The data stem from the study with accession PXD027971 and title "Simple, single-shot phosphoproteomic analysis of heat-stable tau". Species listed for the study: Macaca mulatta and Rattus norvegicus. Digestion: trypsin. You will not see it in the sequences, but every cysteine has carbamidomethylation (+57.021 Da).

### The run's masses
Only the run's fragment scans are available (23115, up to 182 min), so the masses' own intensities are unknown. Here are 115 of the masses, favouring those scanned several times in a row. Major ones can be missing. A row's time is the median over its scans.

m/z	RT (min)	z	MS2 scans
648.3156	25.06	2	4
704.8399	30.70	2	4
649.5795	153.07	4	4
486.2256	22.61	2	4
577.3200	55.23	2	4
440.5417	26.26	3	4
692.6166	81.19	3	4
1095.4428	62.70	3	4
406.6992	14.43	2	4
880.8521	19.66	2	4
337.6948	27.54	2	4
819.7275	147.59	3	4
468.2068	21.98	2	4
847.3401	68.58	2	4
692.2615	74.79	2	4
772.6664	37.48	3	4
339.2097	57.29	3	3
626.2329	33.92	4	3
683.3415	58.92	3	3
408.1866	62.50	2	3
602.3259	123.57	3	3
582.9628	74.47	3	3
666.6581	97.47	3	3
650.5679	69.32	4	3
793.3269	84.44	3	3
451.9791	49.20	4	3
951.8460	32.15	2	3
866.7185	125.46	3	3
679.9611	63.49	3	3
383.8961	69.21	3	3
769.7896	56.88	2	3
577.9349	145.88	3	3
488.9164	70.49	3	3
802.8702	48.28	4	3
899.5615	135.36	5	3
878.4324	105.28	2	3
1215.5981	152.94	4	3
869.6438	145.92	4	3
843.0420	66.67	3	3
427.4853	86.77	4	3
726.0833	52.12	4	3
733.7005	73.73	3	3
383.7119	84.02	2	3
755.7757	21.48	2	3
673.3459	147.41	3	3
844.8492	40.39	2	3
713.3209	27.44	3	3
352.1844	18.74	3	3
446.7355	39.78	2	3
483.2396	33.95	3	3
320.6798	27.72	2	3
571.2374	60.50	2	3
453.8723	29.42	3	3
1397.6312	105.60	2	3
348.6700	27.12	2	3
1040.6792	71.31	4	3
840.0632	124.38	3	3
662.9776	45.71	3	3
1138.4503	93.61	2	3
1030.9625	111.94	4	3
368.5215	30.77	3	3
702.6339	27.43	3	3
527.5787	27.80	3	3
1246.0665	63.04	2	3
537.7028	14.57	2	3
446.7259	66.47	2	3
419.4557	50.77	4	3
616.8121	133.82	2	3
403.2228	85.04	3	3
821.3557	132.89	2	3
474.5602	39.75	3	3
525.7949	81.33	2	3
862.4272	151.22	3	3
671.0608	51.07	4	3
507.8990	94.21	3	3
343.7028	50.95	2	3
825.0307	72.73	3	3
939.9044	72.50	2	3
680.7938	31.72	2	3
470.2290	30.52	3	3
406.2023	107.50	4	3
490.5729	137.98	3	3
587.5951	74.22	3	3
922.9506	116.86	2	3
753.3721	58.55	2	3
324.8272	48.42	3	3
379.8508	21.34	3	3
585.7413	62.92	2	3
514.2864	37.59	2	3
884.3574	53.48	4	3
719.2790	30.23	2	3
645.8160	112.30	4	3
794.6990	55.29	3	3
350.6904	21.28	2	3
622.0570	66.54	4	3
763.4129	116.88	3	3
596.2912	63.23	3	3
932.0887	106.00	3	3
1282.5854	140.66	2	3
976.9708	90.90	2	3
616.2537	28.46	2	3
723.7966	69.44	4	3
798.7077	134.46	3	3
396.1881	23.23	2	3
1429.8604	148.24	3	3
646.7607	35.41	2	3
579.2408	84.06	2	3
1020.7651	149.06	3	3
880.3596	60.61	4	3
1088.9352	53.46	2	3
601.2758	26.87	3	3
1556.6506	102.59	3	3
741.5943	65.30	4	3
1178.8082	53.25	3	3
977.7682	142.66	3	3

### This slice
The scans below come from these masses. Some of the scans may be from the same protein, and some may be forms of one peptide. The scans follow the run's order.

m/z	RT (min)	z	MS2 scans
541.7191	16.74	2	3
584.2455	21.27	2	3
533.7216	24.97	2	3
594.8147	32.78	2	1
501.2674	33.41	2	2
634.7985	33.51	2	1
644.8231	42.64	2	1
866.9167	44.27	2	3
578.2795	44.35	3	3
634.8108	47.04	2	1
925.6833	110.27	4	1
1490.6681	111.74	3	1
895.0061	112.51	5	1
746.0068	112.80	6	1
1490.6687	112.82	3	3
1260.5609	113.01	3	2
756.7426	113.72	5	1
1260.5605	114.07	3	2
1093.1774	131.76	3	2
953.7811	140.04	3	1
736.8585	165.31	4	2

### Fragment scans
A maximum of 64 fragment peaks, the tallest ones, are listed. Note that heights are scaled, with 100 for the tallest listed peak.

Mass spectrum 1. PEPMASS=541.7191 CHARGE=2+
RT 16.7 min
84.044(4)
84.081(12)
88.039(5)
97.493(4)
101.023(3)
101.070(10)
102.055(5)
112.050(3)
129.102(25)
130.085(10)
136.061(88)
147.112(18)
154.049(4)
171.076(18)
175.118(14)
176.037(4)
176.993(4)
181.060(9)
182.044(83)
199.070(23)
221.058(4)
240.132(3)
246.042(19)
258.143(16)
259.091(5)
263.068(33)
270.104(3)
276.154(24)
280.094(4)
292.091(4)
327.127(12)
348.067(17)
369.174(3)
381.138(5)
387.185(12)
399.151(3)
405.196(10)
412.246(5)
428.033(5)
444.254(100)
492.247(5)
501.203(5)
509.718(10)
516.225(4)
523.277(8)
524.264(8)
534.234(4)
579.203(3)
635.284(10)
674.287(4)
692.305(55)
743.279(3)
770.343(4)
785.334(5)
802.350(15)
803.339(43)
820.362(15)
Proposed sequence: DM(+15.99)QGTEEEK (confident)
From: Microtubule-associated protein (EGK_04746, G7N8T0)
Fragment assignments: 84.044 (imm E-H2O), 84.081 (imm K-NH3), 88.039 (a1), 101.070 (imm Q), 102.055 (imm E), 129.102 (y1-H2O), 130.085 (y1-NH3), 147.112 (y1), 199.070 (b2-CH4SO), 258.143 (y2-H2O), 263.068 (b2), 276.154 (y2), 327.127 (b3-CH4SO), 387.185 (y3-H2O), 405.196 (y3), 509.718 (precursor-CH4SO^2+), 516.225 (y4-H2O), 534.234 (y4), 635.284 (y5), 692.305 (y6), 743.279 (b7-CH4SO), 802.350 (y7-H2O), 803.339 (y7-NH3), 820.362 (y7)

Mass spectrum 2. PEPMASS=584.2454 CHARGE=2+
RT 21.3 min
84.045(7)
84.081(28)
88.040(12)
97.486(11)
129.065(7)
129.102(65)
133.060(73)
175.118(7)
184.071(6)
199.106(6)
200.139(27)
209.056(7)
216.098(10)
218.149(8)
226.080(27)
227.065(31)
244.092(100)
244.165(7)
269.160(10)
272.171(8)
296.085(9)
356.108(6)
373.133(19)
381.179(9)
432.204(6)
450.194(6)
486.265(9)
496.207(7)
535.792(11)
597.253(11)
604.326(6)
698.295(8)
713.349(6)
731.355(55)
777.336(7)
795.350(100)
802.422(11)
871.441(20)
Proposed sequence: DQEPTTDM(+15.99)SK (confident)
From: Microtubule-associated protein (EGK_04746, G7N8T0)
Fragment assignments: 84.045 (imm E-H2O), 84.081 (imm K-NH3), 88.040 (a1), 129.102 (y1-H2O), 199.106 (PT internal), 216.098 (a2), 226.080 (b2-H2O), 227.065 (b2-NH3), 244.092 (b2), 356.108 (b3-NH3), 373.133 (b3), 381.179 (y3), 432.204 (y4-CH4SO), 496.207 (y4), 597.253 (y5), 698.295 (y6), 731.355 (y7-CH4SO), 777.336 (y7-H2O), 795.350 (y7)

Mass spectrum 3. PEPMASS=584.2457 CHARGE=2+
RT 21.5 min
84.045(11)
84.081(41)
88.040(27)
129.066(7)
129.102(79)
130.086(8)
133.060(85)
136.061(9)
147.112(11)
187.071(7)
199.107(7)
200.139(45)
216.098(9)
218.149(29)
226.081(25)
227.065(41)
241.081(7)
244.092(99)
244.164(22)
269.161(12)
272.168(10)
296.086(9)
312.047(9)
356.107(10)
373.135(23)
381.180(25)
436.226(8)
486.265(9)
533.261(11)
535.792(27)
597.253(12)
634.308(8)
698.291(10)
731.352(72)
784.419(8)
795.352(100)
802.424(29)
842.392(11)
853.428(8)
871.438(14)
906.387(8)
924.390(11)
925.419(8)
The same precursor as scan 2 and at about the same time. Recurring here: scan 2's b2, b3, y3, y5 and y7.
Proposed sequence: DQEPTTDM(+15.99)SK (confident)
From: Microtubule-associated protein (EGK_04746, G7N8T0)
Fragment assignments: 84.045 (imm E-H2O), 84.081 (imm K-NH3), 88.040 (a1), 129.102 (y1-H2O), 130.086 (y1-NH3), 147.112 (y1), 199.107 (PT internal), 216.098 (a2), 226.081 (b2-H2O), 227.065 (b2-NH3), 244.092 (b2), 356.107 (b3-NH3), 373.135 (b3), 381.180 (y3), 597.253 (y5), 731.352 (y7-CH4SO), 795.352 (y7), 906.387 (y8-H2O), 924.390 (y8)

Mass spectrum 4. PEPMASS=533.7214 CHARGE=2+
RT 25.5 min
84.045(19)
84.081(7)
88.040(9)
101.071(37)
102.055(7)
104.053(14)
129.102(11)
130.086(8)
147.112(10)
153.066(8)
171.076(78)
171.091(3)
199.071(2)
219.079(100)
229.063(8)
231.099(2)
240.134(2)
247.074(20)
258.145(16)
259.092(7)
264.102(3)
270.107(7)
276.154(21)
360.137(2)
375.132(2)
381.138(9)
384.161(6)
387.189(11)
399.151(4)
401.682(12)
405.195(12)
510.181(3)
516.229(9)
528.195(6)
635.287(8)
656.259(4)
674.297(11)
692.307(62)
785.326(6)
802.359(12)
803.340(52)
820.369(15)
Against scan 1, the neutral mass is about 16.00 Da lighter. Recurring here: scan 1's y1, y2, y3, y5, y6 and y7. Moved by the same mass: that scan's b2 to 247.074.
Proposed sequence: DMQGTEEEK (confident)
From: Microtubule-associated protein (EGK_04746, G7N8T0)
Fragment assignments: 84.045 (imm E-H2O), 84.081 (imm K-NH3), 88.040 (a1), 101.071 (imm Q), 102.055 (imm E), 104.053 (imm M), 129.102 (y1-H2O), 130.086 (y1-NH3), 147.112 (y1), 219.079 (a2), 229.063 (b2-H2O), 231.099 (TE internal), 247.074 (b2), 258.145 (y2-H2O), 259.092 (EE internal), 276.154 (y2), 360.137 (TEE internal), 375.132 (b3), 387.189 (y3-H2O), 401.682 (y7-H2O^2+), 405.195 (y3), 516.229 (y4-H2O), 635.287 (y5), 674.297 (y6-H2O), 692.307 (y6), 802.359 (y7-H2O), 803.340 (y7-NH3), 820.369 (y7)

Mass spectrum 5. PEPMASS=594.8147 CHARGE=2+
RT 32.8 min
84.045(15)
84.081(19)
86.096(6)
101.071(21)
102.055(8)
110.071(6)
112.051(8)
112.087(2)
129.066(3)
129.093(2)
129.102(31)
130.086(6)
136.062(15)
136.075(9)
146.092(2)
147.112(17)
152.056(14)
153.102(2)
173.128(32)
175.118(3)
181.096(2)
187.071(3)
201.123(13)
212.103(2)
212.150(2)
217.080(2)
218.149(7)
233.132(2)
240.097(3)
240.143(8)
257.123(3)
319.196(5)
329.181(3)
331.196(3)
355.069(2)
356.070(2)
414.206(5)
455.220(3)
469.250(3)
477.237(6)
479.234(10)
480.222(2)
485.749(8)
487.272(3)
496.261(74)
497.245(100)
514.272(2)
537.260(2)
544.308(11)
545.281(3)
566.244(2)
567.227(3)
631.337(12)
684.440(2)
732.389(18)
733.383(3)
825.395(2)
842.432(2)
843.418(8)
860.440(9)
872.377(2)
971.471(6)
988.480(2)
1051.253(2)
Proposed sequence: SLQQTSGPATAK (confident)
From: Microtubule-associated protein (EGK_04746, G7N8T0)
Fragment assignments: 84.045 (imm Q-NH3), 84.081 (imm K-NH3), 86.096 (imm L/I), 101.071 (imm Q), 129.102 (y1-H2O), 130.086 (y1-NH3), 147.112 (y1), 173.128 (a2), 201.123 (b2), 218.149 (y2), 319.196 (y3), 329.181 (b3), 485.749 (y10-H2O^2+), 544.308 (y6), 631.337 (y7), 732.389 (y8), 842.432 (y9-H2O), 843.418 (y9-NH3), 860.440 (y9), 971.471 (b10)

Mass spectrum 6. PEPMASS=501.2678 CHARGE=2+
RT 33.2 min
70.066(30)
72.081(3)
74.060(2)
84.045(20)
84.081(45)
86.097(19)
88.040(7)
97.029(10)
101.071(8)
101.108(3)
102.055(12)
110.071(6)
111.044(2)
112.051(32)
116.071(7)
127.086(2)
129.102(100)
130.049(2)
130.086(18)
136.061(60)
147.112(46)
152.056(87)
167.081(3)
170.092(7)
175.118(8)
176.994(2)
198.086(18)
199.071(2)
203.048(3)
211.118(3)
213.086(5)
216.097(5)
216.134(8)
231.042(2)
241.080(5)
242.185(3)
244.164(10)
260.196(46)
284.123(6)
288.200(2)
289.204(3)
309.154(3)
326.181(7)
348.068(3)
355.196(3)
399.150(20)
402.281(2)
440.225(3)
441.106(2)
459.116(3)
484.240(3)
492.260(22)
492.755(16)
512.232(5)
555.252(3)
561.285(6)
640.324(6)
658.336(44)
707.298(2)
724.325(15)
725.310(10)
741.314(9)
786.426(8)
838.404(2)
Proposed sequence: QSKPGEDLK (confident)
From: Microtubule-associated protein (EGK_04746, G7N8T0)
Fragment assignments: 70.066 (imm P), 84.045 (imm E-H2O), 84.081 (imm K-NH3), 86.097 (imm L/I), 88.040 (imm D), 101.071 (a1), 101.108 (imm K), 102.055 (imm E), 129.102 (y1-H2O), 130.086 (y1-NH3), 147.112 (y1), 198.086 (b2-H2O), 199.071 (b2-NH3), 216.097 (b2), 242.185 (y2-H2O), 260.196 (y2), 284.123 (PGE internal), 326.181 (b3-H2O), 399.150 (PGED internal), 492.260 (precursor-H2O^2+), 492.755 (precursor-NH3^2+), 512.232 (PGEDL internal), 561.285 (y5), 640.324 (y6-H2O), 658.336 (y6), 724.325 (b7-H2O), 725.310 (b7-NH3), 786.426 (y7)

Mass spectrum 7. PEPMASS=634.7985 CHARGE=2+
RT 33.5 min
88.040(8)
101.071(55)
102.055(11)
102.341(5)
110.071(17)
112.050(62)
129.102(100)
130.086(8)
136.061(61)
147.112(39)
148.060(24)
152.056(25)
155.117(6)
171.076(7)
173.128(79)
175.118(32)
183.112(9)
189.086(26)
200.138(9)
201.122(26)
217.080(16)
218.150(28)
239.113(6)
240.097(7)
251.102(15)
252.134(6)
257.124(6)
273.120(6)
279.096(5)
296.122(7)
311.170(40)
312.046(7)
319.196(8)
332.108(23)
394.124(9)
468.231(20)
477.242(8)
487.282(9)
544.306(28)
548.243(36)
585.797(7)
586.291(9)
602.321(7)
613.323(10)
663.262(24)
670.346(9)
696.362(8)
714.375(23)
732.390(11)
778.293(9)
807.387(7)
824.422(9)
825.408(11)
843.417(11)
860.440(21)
Compared with scan 5, the neutral mass is about 79.97 Da heavier. Shared peaks include that scan's y1, y2, y3, y6, y8 and y9.
Proposed sequence: S(+79.97)LQQTSGPATAK (fairly confident)
From: Microtubule-associated protein (EGK_04746, G7N8T0)
Fragment assignments: 101.071 (imm Q), 129.102 (y1-H2O), 130.086 (y1-NH3), 147.112 (y1), 183.112 (b2-H3PO4), 200.138 (y2-H2O), 201.122 (y2-NH3), 218.150 (y2), 311.170 (b3-H3PO4), 319.196 (y3), 487.282 (y5), 544.306 (y6), 585.797 (precursor-H3PO4^2+), 613.323 (y7-H2O), 714.375 (y8-H2O), 732.390 (y8), 843.417 (y9-NH3), 860.440 (y9)
Likely co-fragmented peptide: SEDYDAGGSQDDDGSNDR/3 at m/z 634.90, with 175.118 (y1), 217.080 (b2), 332.108 (b3), 548.243 (y5), 663.262 (y6), 778.293 (y7)

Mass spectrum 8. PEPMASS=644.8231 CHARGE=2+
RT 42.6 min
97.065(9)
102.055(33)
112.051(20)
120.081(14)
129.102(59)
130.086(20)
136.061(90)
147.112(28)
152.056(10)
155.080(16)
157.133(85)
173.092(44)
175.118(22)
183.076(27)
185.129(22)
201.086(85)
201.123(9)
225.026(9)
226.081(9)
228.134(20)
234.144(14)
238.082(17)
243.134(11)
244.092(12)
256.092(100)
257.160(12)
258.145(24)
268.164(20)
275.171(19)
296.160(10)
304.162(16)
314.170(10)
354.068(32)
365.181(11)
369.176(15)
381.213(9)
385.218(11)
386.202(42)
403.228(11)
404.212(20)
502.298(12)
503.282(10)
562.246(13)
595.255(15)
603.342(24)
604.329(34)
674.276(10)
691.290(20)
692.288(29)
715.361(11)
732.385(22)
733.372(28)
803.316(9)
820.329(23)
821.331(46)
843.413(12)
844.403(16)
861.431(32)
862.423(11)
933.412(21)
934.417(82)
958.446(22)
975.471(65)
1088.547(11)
Proposed sequence: EAINQETVQ(+0.98)QK (tentative); EAINQ(+0.98)ETVQQK (doubtful)
The doubt is over which residue is modified.
From: Microtubule-associated protein (EGK_04746, G7N8T0), if the peptide is right
Fragment assignments, assuming the first: 102.055 (a1), 129.102 (y1-H2O), 130.086 (y1-NH3), 147.112 (y1), 173.092 (a2), 183.076 (b2-H2O), 201.086 (b2), 257.160 (y2-H2O), 258.145 (y2-NH3), 275.171 (y2), 296.160 (b3-H2O), 314.170 (b3), 386.202 (y3-H2O), 404.212 (y3), 503.282 (y4), 604.329 (y5), 715.361 (y6-H2O), 733.372 (y6), 843.413 (y7-H2O), 844.403 (y7-NH3), 861.431 (y7), 958.446 (y8-NH3), 975.471 (y8), 1088.547 (y9)

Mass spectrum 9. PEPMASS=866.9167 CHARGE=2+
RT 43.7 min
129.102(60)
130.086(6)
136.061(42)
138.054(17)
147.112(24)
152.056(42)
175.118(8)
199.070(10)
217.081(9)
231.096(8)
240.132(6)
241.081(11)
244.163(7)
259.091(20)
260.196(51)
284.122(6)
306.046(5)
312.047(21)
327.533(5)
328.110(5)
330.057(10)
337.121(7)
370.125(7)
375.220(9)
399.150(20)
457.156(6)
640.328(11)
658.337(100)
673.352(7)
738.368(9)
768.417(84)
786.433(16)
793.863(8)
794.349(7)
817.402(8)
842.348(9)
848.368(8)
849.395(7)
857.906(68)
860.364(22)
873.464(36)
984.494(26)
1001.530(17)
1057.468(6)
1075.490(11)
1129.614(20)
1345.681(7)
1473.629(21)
Compared with scan 6, this peptide measures about 731.30 Da heavier. Shared peaks include that scan's y1, y2, y6 and y7.
Proposed sequence: EEESEKQSKPGEDLK (confident)
From: Microtubule-associated protein (EGK_04746, G7N8T0)
Fragment assignments: 129.102 (y1-H2O), 130.086 (y1-NH3), 147.112 (y1), 199.070 (ES-H2O internal), 217.081 (ES internal), 231.096 (a2), 241.081 (b2-H2O), 259.091 (b2), 260.196 (y2), 284.122 (PGE internal), 370.125 (b3-H2O), 375.220 (y3), 399.150 (PGED internal), 457.156 (b4-H2O), 640.328 (y6-H2O), 658.337 (y6), 673.352 (y12^2+), 768.417 (y7-H2O), 786.433 (y7), 793.863 (b14^2+), 842.348 (b7-H2O), 857.906 (precursor-H2O^2+), 860.364 (b7), 873.464 (y8), 984.494 (y9-NH3), 1001.530 (y9), 1057.468 (b9-H2O), 1075.490 (b9), 1129.614 (y10), 1345.681 (y12), 1473.629 (b13)

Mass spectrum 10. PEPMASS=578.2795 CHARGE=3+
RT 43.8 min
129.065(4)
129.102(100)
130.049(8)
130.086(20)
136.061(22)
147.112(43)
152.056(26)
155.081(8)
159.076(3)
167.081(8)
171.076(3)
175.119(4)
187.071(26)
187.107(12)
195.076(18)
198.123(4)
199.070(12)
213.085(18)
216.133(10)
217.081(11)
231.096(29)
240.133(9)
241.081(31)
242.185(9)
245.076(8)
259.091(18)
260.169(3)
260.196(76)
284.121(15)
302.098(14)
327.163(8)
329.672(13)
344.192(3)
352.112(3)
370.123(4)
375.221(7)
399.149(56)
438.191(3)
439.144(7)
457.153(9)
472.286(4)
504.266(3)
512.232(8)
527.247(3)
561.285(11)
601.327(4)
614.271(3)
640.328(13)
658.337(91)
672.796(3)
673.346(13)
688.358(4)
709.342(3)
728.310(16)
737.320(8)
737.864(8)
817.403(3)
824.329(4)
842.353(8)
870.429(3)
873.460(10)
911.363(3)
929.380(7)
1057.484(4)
Same neutral mass as scan 9, in a different charge state and at about the same time. The peaks in common include that scan's b2, y1, y2, y3, y6, y8 and y12^2+.
Proposed sequence: EEESEKQSKPGEDLK (confident)
From: Microtubule-associated protein (EGK_04746, G7N8T0)
Fragment assignments: 129.102 (y1-H2O), 130.086 (y1-NH3), 147.112 (y1), 155.081 (PG internal), 159.076 (GE-CO internal), 187.071 (GE internal), 198.123 (SK-H2O internal), 199.070 (ES-H2O internal), 216.133 (SK internal), 217.081 (ES internal), 231.096 (a2), 241.081 (b2-H2O), 242.185 (y2-H2O), 245.076 (ED internal), 259.091 (b2), 260.196 (y2), 284.121 (PGE internal), 302.098 (GED internal), 329.672 (y6^2+), 344.192 (KQS internal), 370.123 (b3-H2O), 375.221 (y3), 399.149 (PGED internal), 457.153 (b4-H2O), 472.286 (KQSK internal), 504.266 (y4), 512.232 (PGEDL internal), 561.285 (y5), 640.328 (y6-H2O), 658.337 (y6), 673.346 (y12^2+), 728.310 (b13-H2O^2+), 737.320 (b13^2+), 737.864 (y13^2+), 842.353 (b7-H2O), 873.460 (y8), 929.380 (b8-H2O), 1057.484 (b9-H2O)

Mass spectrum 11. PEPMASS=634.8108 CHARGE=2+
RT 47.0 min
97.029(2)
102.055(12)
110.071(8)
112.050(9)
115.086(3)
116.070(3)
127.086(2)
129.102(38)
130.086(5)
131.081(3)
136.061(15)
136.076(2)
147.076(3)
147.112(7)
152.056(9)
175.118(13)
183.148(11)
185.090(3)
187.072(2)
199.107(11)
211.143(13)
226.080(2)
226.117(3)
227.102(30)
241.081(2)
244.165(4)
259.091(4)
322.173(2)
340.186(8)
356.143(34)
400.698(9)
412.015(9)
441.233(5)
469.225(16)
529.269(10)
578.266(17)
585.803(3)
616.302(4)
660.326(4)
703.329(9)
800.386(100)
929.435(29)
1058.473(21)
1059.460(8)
Proposed sequence: LPEEPSSPQER (confident)
From: Microtubule-associated protein (EGK_04746, G7N8T0)
Fragment assignments: 102.055 (imm E), 175.118 (y1), 183.148 (a2), 185.090 (PS internal), 199.107 (PE-CO internal), 211.143 (b2), 226.117 (PQ internal), 227.102 (PE internal), 241.081 (EE-H2O internal), 259.091 (EE internal), 322.173 (b3-H2O), 340.186 (b3), 356.143 (PEE internal), 400.698 (y7^2+), 441.233 (a4), 469.225 (b4), 529.269 (y4), 578.266 (y10^2+), 616.302 (y5), 703.329 (y6), 800.386 (y7), 929.435 (y8), 1058.473 (y9)

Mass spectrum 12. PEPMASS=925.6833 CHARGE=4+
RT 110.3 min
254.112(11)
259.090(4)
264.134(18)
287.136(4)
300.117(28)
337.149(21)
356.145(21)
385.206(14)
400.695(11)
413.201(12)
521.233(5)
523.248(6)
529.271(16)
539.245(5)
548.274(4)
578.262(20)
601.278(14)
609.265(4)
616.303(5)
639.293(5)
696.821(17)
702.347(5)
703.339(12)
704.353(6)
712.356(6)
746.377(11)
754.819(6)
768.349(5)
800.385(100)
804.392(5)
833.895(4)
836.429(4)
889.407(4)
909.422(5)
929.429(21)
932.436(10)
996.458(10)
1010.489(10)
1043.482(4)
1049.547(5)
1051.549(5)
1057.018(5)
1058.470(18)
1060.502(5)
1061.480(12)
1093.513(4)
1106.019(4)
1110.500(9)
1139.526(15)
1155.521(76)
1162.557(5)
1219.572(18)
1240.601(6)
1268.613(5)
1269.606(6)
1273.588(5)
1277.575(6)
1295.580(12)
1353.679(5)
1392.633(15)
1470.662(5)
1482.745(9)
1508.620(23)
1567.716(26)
Compared with scan 11, this peptide measures about 2431.10 Da heavier. Recurring here: that scan's y4, y5, y6, y7, y7^2+, y8, y9 and y10^2+.
Proposed sequence: EPQPSPPAQETGYSTLAQSYPSDLPEEPSSPQER (confident)
From: Microtubule-associated protein (EGK_04746, G7N8T0)
Fragment assignments: 259.090 (EE internal), 287.136 (y2-NH3), 300.117 (PSD internal), 337.149 (b3-H2O), 356.145 (PEE internal), 400.695 (y7^2+), 413.201 (PSDL internal), 521.233 (b5-H2O), 523.248 (PPAQE internal), 529.271 (y4), 539.245 (b5), 578.262 (y10^2+), 616.303 (y5), 639.293 (PSDLPE internal), 703.339 (y6), 800.385 (y7), 804.392 (b8), 909.422 (y16^2+), 929.429 (y8), 932.436 (b9), 1043.482 (b10-H2O), 1058.470 (y9), 1061.480 (b10), 1155.521 (y10), 1162.557 (b11), 1219.572 (b12), 1268.613 (y11), 1269.606 (y23^2+), 1470.662 (y13), 1567.716 (y14)

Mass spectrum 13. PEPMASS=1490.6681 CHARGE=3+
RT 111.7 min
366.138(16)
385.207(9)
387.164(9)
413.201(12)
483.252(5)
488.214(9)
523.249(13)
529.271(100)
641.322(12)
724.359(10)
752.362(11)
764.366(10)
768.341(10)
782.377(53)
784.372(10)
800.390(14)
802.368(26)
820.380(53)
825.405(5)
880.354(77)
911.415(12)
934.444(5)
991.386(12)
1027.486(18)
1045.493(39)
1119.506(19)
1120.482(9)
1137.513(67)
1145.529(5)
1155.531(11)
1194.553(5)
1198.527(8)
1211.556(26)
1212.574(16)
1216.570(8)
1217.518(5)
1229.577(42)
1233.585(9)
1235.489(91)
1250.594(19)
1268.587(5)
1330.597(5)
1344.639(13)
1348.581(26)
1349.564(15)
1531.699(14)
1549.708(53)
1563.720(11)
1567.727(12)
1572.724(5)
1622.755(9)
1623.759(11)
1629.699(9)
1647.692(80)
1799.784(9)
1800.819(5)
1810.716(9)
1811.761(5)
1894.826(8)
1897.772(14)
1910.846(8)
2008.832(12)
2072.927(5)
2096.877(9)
Proposed sequence: EFQTGKEPQPSPPAQETGYSTLAQSYPSDLPEEPSS(+79.97)PQER (leaning); EFQTGKEPQPSPPAQETGYSTLAQSYPSDLPEEPS(+79.97)SPQER (doubtful)
The doubt is over which residue is modified.
From: Microtubule-associated protein (EGK_04746, G7N8T0)
Fragment assignments, assuming the first: 387.164 (b3-H2O), 413.201 (PSDL internal), 483.252 (KEPQ internal), 488.214 (b4-H2O), 523.249 (b9^2+), 529.271 (y4), 782.377 (y7-H3PO4), 802.368 (b7-H2O), 820.380 (b7), 880.354 (y7), 911.415 (y8-H3PO4), 991.386 (y8-H2O), 1027.486 (b9-H2O), 1045.493 (b9), 1137.513 (y10-H3PO4), 1211.556 (b11-H2O), 1229.577 (b11), 1235.489 (y10), 1250.594 (y11-H3PO4), 1348.581 (y11), 1549.708 (y14-H3PO4), 1647.692 (y14), 1897.772 (y16), 2096.877 (y18)

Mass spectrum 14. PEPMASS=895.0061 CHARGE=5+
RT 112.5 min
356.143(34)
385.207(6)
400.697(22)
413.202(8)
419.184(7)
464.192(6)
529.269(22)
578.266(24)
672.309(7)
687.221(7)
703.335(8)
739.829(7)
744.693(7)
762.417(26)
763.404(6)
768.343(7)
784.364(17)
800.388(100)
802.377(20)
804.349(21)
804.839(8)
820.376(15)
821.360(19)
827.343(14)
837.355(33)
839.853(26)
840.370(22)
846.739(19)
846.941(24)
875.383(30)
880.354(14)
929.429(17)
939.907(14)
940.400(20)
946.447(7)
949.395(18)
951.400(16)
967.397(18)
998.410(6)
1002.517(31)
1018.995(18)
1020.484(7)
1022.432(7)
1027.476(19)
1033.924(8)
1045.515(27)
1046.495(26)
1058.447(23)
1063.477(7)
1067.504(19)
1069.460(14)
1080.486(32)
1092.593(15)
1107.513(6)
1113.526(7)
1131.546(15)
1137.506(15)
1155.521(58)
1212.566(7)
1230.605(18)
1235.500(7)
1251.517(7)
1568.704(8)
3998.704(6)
Proposed sequence: EFQTGKEPQPSPPAQETGYSTLAQSY(+79.97)PSDLPEEPSSPQER with an M+1 precursor (tentative); EFQTGKEPQPS(+79.97)PPAQETGYSTLAQSYPSDLPEEPSSPQER with an M+1 precursor (doubtful); EFQTGKEPQPSPPAQETGYSTLAQS(+79.97)YPSDLPEEPSSPQER with an M+1 precursor (doubtful)
The doubt is over which residue is modified.
From: Microtubule-associated protein (EGK_04746, G7N8T0), if the peptide is right
Fragment assignments, assuming the first: 356.143 (PEE internal), 400.697 (y7^2+), 413.202 (PSDL internal), 529.269 (y4), 578.266 (y10^2+), 703.335 (y6), 784.364 (y14^2+), 800.388 (y7), 802.377 (b7-H2O), 820.376 (b7), 929.429 (y8), 946.447 (b18-H2O^2+), 949.395 (y16^2+), 1027.476 (b9-H2O), 1080.486 (b20^2+), 1137.506 (y10-H2O), 1155.521 (y10)

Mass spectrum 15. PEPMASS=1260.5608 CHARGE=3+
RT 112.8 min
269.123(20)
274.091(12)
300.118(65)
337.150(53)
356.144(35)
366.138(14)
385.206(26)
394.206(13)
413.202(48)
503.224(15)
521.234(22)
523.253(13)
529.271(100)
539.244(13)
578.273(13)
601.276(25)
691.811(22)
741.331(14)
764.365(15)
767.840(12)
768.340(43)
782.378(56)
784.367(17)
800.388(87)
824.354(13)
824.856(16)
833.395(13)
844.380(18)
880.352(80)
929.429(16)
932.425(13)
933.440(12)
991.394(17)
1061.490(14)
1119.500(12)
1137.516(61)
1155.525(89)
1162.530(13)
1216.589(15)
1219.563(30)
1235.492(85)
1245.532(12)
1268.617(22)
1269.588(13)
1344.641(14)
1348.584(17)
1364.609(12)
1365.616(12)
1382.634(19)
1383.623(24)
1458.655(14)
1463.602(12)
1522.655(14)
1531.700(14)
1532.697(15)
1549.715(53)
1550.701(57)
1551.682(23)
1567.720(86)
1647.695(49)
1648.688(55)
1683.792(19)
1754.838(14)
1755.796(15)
Compared with scan 12, the neutral mass is about 79.96 Da heavier. Recurring here: scan 12's b5, b10, b12 and y4. Shifted by that mass: that scan's y7 to 880.352, y10 to 1235.492, y11 to 1348.584, y14 to 1647.695.
Proposed sequence: EPQPSPPAQETGYSTLAQSYPSDLPEEPSS(+79.97)PQER (leaning); EPQPSPPAQETGYSTLAQSYPSDLPEEPS(+79.97)SPQER (doubtful)
The doubt is over which residue is modified.
From: Microtubule-associated protein (EGK_04746, G7N8T0)
Fragment assignments, assuming the first: 300.118 (PSD internal), 337.150 (b3-H2O), 356.144 (PEE internal), 394.206 (PPAQ internal), 413.202 (PSDL internal), 521.234 (b5-H2O), 523.253 (PPAQE internal), 529.271 (y4), 539.244 (b5), 782.378 (y7-H3PO4), 824.354 (y14^2+), 824.856 (y14^2+ isotope), 880.352 (y7), 991.394 (y8-H2O), 1061.490 (b10), 1137.516 (y10-H3PO4), 1162.530 (b11), 1219.563 (b12), 1235.492 (y10), 1348.584 (y11), 1364.609 (b13-H2O), 1365.616 (b13-NH3), 1382.634 (b13), 1463.602 (y12), 1549.715 (y14-H3PO4), 1647.695 (y14), 1648.688 (y14 isotope), 1683.792 (b16), 1754.838 (b17)

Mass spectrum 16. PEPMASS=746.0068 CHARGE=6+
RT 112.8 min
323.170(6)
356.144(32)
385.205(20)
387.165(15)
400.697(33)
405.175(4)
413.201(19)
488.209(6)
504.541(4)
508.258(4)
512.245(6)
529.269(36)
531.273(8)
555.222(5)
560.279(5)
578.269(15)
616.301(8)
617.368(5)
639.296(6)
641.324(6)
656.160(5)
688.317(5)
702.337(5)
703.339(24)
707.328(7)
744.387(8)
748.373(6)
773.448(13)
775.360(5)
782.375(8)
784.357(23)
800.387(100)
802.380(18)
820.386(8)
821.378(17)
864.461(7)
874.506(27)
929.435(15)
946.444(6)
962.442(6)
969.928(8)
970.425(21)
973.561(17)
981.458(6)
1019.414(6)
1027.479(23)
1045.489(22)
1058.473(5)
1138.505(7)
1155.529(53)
Proposed sequence: EFQTGKEPQPS(+79.97)PPAQETGYSTLAQSYPSDLPEEPSSPQER with an M+1 precursor (leaning)
From: Microtubule-associated protein (EGK_04746, G7N8T0), if the peptide is right
Fragment assignments: 323.170 (PQP internal), 356.144 (PEE internal), 387.165 (b3-H2O), 400.697 (y7^2+), 405.175 (b3), 413.201 (PSDL internal), 488.209 (b4-H2O), 512.245 (y4-NH3), 529.269 (y4), 578.269 (y10^2+), 616.301 (y5), 639.296 (PSDLPE internal), 703.339 (y6), 775.360 (y14-H2O^2+), 782.375 (y7-H2O), 784.357 (y14^2+), 800.387 (y7), 802.380 (b7-H2O), 820.386 (b7), 929.435 (y8), 946.444 (b18-H3PO4^2+), 1027.479 (b9-H2O), 1045.489 (b9), 1058.473 (y9), 1138.505 (y10-NH3), 1155.529 (y10)

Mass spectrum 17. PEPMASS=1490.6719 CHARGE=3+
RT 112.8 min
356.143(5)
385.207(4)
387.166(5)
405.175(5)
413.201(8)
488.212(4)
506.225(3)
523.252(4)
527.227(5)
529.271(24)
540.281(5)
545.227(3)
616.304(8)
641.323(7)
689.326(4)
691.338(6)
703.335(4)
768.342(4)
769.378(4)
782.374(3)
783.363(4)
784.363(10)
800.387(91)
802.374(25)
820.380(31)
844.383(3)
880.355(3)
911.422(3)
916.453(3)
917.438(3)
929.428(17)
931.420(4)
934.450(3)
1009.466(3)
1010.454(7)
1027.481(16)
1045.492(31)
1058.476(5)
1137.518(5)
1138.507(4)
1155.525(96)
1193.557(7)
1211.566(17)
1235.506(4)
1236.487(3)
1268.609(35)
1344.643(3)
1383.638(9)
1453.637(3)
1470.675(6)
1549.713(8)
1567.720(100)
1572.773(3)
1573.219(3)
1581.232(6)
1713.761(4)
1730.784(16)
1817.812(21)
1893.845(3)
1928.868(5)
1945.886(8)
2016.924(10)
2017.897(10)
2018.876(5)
Against scan 12, the neutral mass is about 770.29 Da heavier. The peaks in common include scan 12's y6, y7, y8, y9, y10, y11, y13 and y14.
Proposed sequence: EFQTGKEPQPS(+79.97)PPAQETGYSTLAQSYPSDLPEEPSSPQER (fairly confident)
From: Microtubule-associated protein (EGK_04746, G7N8T0)
Fragment assignments: 356.143 (PEE internal), 387.166 (b3-H2O), 405.175 (b3), 413.201 (PSDL internal), 488.212 (b4-H2O), 506.225 (b4), 523.252 (b9^2+), 529.271 (y4), 616.304 (y5), 691.338 (b6), 703.335 (y6), 782.374 (y7-H2O), 783.363 (y7-NH3), 784.363 (y14^2+), 800.387 (y7), 802.374 (b7-H2O), 820.380 (b7), 911.422 (y8-H2O), 917.438 (b8), 929.428 (y8), 1027.481 (b9-H2O), 1045.492 (b9), 1058.476 (y9), 1137.518 (y10-H2O), 1138.507 (y10-NH3), 1155.525 (y10), 1211.566 (b11-H3PO4), 1268.609 (y11), 1383.638 (y12), 1453.637 (y13-NH3), 1470.675 (y13), 1549.713 (y14-H2O), 1567.720 (y14), 1581.232 (y29^2+), 1713.761 (y15-NH3), 1730.784 (y15), 1817.812 (y16), 1945.886 (y17), 2016.924 (y18)

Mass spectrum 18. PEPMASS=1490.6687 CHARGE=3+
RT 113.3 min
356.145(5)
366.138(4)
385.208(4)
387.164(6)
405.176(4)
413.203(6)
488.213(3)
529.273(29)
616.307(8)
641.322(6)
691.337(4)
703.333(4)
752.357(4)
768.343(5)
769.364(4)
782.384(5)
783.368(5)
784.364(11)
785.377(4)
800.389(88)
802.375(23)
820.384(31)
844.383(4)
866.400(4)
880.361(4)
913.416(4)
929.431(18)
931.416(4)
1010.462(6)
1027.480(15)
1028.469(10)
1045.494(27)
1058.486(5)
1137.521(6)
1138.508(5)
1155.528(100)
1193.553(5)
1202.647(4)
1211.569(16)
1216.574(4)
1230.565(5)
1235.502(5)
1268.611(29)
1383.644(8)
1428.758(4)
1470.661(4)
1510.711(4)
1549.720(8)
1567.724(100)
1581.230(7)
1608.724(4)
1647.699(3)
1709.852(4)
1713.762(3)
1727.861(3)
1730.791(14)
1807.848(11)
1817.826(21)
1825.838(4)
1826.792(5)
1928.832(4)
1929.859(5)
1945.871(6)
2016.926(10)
The same precursor as scan 17. Shared peaks include that scan's y13, y14, y14^2+, y15, y16, y17, y18 and y29^2+.
Proposed sequence: EFQTGKEPQPS(+79.97)PPAQETGYSTLAQSYPSDLPEEPSSPQER (fairly confident)
From: Microtubule-associated protein (EGK_04746, G7N8T0)
Fragment assignments: 356.145 (PEE internal), 387.164 (b3-H2O), 405.176 (b3), 413.203 (PSDL internal), 488.213 (b4-H2O), 529.273 (y4), 616.307 (y5), 691.337 (b6), 703.333 (y6), 782.384 (y7-H2O), 783.368 (y7-NH3), 784.364 (y14^2+), 800.389 (y7), 802.375 (b7-H2O), 820.384 (b7), 929.431 (y8), 1027.480 (b9-H2O), 1028.469 (b9-NH3), 1045.494 (b9), 1058.486 (y9), 1137.521 (y10-H2O), 1138.508 (y10-NH3), 1155.528 (y10), 1211.569 (b11-H3PO4), 1268.611 (y11), 1383.644 (y12), 1470.661 (y13), 1549.720 (y14-H2O), 1567.724 (y14), 1581.230 (y29^2+), 1713.762 (y15-NH3), 1730.791 (y15), 1817.826 (y16), 1825.838 (y33^2+), 1826.792 (b33-H2O^2+), 1928.832 (y17-NH3), 1945.871 (y17), 2016.926 (y18)

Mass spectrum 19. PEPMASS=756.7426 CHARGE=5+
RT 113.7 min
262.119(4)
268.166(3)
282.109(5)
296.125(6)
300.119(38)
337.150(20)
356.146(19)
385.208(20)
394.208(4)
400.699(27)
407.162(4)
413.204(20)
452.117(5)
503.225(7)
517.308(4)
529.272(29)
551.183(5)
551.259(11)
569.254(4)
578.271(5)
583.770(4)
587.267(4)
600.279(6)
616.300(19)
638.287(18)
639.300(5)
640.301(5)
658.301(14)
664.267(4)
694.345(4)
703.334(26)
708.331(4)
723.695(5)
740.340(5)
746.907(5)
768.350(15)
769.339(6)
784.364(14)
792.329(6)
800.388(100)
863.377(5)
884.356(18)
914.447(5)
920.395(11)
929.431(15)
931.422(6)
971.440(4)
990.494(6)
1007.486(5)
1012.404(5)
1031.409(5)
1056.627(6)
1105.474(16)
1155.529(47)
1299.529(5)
Against scan 12, the neutral mass is about 79.97 Da heavier. Shared peaks include scan 12's y4, y5, y6, y7, y7^2+, y8, y10 and y10^2+. Shifted by that mass: that scan's b8 to 884.356, b9 to 1012.404, b12 to 1299.529.
Proposed sequence: EPQPS(+79.97)PPAQETGYSTLAQSYPSDLPEEPSSPQER (leaning)
From: Microtubule-associated protein (EGK_04746, G7N8T0), if the peptide is right
Fragment assignments: 282.109 (PSD-H2O internal), 300.119 (PSD internal), 337.150 (b3-H2O), 356.146 (PEE internal), 394.208 (PPAQ internal), 400.699 (y7^2+), 413.204 (PSDL internal), 529.272 (y4), 569.254 (y10-H2O^2+), 578.271 (y10^2+), 616.300 (y5), 639.300 (PSDLPE internal), 703.334 (y6), 784.364 (y14^2+), 800.388 (y7), 884.356 (b8), 914.447 (b9-H3PO4), 929.431 (y8), 1012.404 (b9), 1155.529 (y10), 1299.529 (b12)

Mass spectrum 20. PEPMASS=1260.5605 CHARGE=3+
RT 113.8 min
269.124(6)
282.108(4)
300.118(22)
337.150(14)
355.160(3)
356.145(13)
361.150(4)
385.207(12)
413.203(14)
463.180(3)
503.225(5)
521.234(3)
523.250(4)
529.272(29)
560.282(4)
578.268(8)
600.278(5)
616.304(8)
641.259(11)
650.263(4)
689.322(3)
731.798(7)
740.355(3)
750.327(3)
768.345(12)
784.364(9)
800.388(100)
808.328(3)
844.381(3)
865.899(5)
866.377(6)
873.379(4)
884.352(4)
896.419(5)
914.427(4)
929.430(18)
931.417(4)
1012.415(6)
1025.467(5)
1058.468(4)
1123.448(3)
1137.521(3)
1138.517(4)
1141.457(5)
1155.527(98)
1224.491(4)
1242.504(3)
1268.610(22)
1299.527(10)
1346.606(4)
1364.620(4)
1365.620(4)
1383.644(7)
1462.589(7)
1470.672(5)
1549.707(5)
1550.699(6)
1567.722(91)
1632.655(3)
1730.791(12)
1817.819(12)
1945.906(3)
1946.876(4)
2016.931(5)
Against scan 12, this peptide measures about 79.96 Da heavier. Shared peaks include scan 12's y7, y8, y9, y10, y10^2+, y11, y13 and y14. Moved by the same mass: that scan's b8 to 884.352, b10 to 1141.457, b11 to 1242.504, b12 to 1299.527.
Proposed sequence: EPQPS(+79.97)PPAQETGYSTLAQSYPSDLPEEPSSPQER (confident)
From: Microtubule-associated protein (EGK_04746, G7N8T0)
Fragment assignments: 282.108 (PSD-H2O internal), 300.118 (PSD internal), 337.150 (b3-H2O), 355.160 (b3), 356.145 (PEE internal), 413.203 (PSDL internal), 463.180 (YPSD internal), 521.234 (b5-H3PO4), 523.250 (PPAQE internal), 529.272 (y4), 578.268 (y10^2+), 616.304 (y5), 784.364 (y14^2+), 800.388 (y7), 865.899 (y15^2+), 884.352 (b8), 929.430 (y8), 1012.415 (b9), 1058.468 (y9), 1123.448 (b10-H2O), 1137.521 (y10-H2O), 1138.517 (y10-H2O isotope), 1141.457 (b10), 1155.527 (y10), 1224.491 (b11-H2O), 1242.504 (b11), 1268.610 (y11), 1299.527 (b12), 1364.620 (b13-H3PO4), 1365.620 (y12-H2O), 1383.644 (y12), 1462.589 (b13), 1470.672 (y13), 1549.707 (y14-H2O), 1550.699 (y14-NH3), 1567.722 (y14), 1632.655 (b15-H2O), 1730.791 (y15), 1817.819 (y16), 2016.931 (y18)

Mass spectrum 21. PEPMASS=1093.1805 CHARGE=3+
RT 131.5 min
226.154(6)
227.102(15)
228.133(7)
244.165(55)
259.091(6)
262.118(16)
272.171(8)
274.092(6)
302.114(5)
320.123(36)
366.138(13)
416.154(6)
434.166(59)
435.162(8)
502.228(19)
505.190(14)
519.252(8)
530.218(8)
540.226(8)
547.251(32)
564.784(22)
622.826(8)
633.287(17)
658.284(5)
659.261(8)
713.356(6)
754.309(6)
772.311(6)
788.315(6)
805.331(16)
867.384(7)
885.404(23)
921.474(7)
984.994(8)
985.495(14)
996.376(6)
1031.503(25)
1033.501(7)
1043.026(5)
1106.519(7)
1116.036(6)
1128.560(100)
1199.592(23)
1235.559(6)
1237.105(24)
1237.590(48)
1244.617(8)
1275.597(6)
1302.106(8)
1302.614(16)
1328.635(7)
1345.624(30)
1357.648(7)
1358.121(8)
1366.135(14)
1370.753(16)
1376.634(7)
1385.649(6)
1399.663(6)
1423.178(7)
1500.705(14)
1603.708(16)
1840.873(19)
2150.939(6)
Proposed sequence: DGFNIEEPYEDKPDKTAEAPPSEEMTLPK (fairly confident)
From: Microtubule-associated protein (EGK_04746, G7N8T0)
Fragment assignments: 226.154 (y2-H2O), 227.102 (EP internal), 228.133 (NI internal), 244.165 (y2), 259.091 (EE internal), 262.118 (FN internal), 302.114 (b3-H2O), 320.123 (b3), 416.154 (b4-H2O), 434.166 (b4), 505.190 (PYED internal), 519.252 (a5), 530.218 (b5-NH3), 540.226 (PPSEE internal), 547.251 (b5), 564.784 (y10^2+), 633.287 (PYEDK internal), 658.284 (b6-H2O), 659.261 (b6-NH3), 788.315 (b7-NH3), 805.331 (b7), 984.994 (y18^2+), 985.495 (y18^2+ isotope), 1031.503 (y9), 1033.501 (y19-H2O^2+), 1128.560 (y10), 1199.592 (y11), 1237.105 (y22^2+), 1328.635 (y12), 1366.135 (y24^2+), 1399.663 (y13), 1500.705 (y14), 1840.873 (y17)

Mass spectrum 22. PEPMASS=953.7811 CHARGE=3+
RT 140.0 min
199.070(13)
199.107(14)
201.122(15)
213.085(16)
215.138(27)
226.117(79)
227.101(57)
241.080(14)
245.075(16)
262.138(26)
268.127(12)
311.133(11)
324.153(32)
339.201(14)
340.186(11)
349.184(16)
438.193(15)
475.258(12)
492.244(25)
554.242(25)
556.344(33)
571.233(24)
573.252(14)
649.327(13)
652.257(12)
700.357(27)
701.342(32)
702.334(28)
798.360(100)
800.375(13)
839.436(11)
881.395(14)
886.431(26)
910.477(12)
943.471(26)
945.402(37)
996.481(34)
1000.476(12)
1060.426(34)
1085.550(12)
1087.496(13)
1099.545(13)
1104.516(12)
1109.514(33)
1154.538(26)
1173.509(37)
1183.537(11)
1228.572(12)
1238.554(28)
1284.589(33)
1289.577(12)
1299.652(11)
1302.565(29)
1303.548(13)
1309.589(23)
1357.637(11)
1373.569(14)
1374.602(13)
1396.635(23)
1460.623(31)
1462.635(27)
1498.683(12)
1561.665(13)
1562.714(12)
Proposed sequence: VDDKDKIEGVGAATSAELDM(+15.99)PFYEDK (confident)
From: Microtubule-associated protein (EGK_04746, G7N8T0)
Fragment assignments: 262.138 (y2), 492.244 (b9-NH3^2+), 554.242 (y4), 573.252 (b5), 652.257 (PFYED internal), 700.357 (b14^2+), 701.342 (b6), 798.360 (y6), 881.395 (y7-CH4SO), 943.471 (b8), 945.402 (y7), 1000.476 (b9), 1060.426 (y8), 1099.545 (b10), 1109.514 (y9-CH4SO), 1173.509 (y9), 1238.554 (y10-CH4SO), 1302.565 (y10), 1309.589 (y11-CH4SO), 1373.569 (y11), 1460.623 (y12), 1561.665 (y13)

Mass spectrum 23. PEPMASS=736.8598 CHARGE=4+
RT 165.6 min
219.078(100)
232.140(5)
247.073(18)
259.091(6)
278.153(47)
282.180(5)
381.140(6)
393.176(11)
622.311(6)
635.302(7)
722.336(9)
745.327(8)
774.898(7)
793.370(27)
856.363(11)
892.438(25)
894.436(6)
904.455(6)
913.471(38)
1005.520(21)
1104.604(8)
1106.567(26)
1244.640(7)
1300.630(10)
Proposed sequence: DMQGTEEEKAPPALFGHTLVASLEDMK (fairly confident)
From: Microtubule-associated protein (EGK_04746, G7N8T0)
Fragment assignments: 219.078 (a2), 247.073 (b2), 259.091 (EE internal), 278.153 (y2), 282.180 (PAL internal), 393.176 (y3), 622.311 (y11^2+), 635.302 (y5), 722.336 (y6), 793.370 (y7), 892.438 (y8), 913.471 (y17^2+), 1005.520 (y9), 1106.567 (y10)

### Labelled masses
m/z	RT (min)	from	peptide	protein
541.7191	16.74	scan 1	DM(+15.99)QGTEEEK	Microtubule-associated protein (G7N8T0)
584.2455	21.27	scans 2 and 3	DQEPTTDM(+15.99)SK	Microtubule-associated protein (G7N8T0)
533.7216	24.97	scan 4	DMQGTEEEK	Microtubule-associated protein (G7N8T0)
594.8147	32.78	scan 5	SLQQTSGPATAK	Microtubule-associated protein (G7N8T0)
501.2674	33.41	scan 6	QSKPGEDLK	Microtubule-associated protein (G7N8T0)
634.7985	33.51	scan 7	S(+79.97)LQQTSGPATAK	Microtubule-associated protein (G7N8T0)
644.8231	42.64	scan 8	EAINQETVQ(+0.98)QK (uncertain)	Microtubule-associated protein (G7N8T0), if the peptide is right
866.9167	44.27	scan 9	EEESEKQSKPGEDLK	Microtubule-associated protein (G7N8T0)
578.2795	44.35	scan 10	EEESEKQSKPGEDLK	Microtubule-associated protein (G7N8T0)
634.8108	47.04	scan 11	LPEEPSSPQER	Microtubule-associated protein (G7N8T0)
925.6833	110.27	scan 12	EPQPSPPAQETGYSTLAQSYPSDLPEEPSSPQER	Microtubule-associated protein (G7N8T0)
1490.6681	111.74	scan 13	EFQTGKEPQPSPPAQETGYSTLAQSYPSDLPEEPSS(+79.97)PQER (site uncertain)	Microtubule-associated protein (G7N8T0)
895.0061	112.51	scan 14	EFQTGKEPQPSPPAQETGYSTLAQSY(+79.97)PSDLPEEPSSPQER with an M+1 precursor (uncertain)	Microtubule-associated protein (G7N8T0), if the peptide is right
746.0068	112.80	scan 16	EFQTGKEPQPS(+79.97)PPAQETGYSTLAQSYPSDLPEEPSSPQER with an M+1 precursor (uncertain)	Microtubule-associated protein (G7N8T0), if the peptide is right
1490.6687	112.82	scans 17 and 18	EFQTGKEPQPS(+79.97)PPAQETGYSTLAQSYPSDLPEEPSSPQER	Microtubule-associated protein (G7N8T0)
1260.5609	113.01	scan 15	EPQPSPPAQETGYSTLAQSYPSDLPEEPSS(+79.97)PQER (site uncertain)	Microtubule-associated protein (G7N8T0)
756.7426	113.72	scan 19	EPQPS(+79.97)PPAQETGYSTLAQSYPSDLPEEPSSPQER (uncertain)	Microtubule-associated protein (G7N8T0), if the peptide is right
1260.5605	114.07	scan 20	EPQPS(+79.97)PPAQETGYSTLAQSYPSDLPEEPSSPQER	Microtubule-associated protein (G7N8T0)
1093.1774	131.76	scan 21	DGFNIEEPYEDKPDKTAEAPPSEEMTLPK	Microtubule-associated protein (G7N8T0)
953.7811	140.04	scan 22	VDDKDKIEGVGAATSAELDM(+15.99)PFYEDK	Microtubule-associated protein (G7N8T0)
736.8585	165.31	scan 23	DMQGTEEEKAPPALFGHTLVASLEDMK	Microtubule-associated protein (G7N8T0)

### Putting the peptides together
- Scans 1, 2, 3, 4, 5, 6, 7, 9, 10, 11, 12, 13, 15, 17, 18, 20, 21, 22 and 23: 11 peptides of Microtubule-associated protein (EGK_04746, G7N8T0). These scans cover residues 179-193, 212-238, 352-392, 486-495, 541-566 and 619-658 of its 1827 residues. Scans 8, 14, 16 and 19 may belong here too.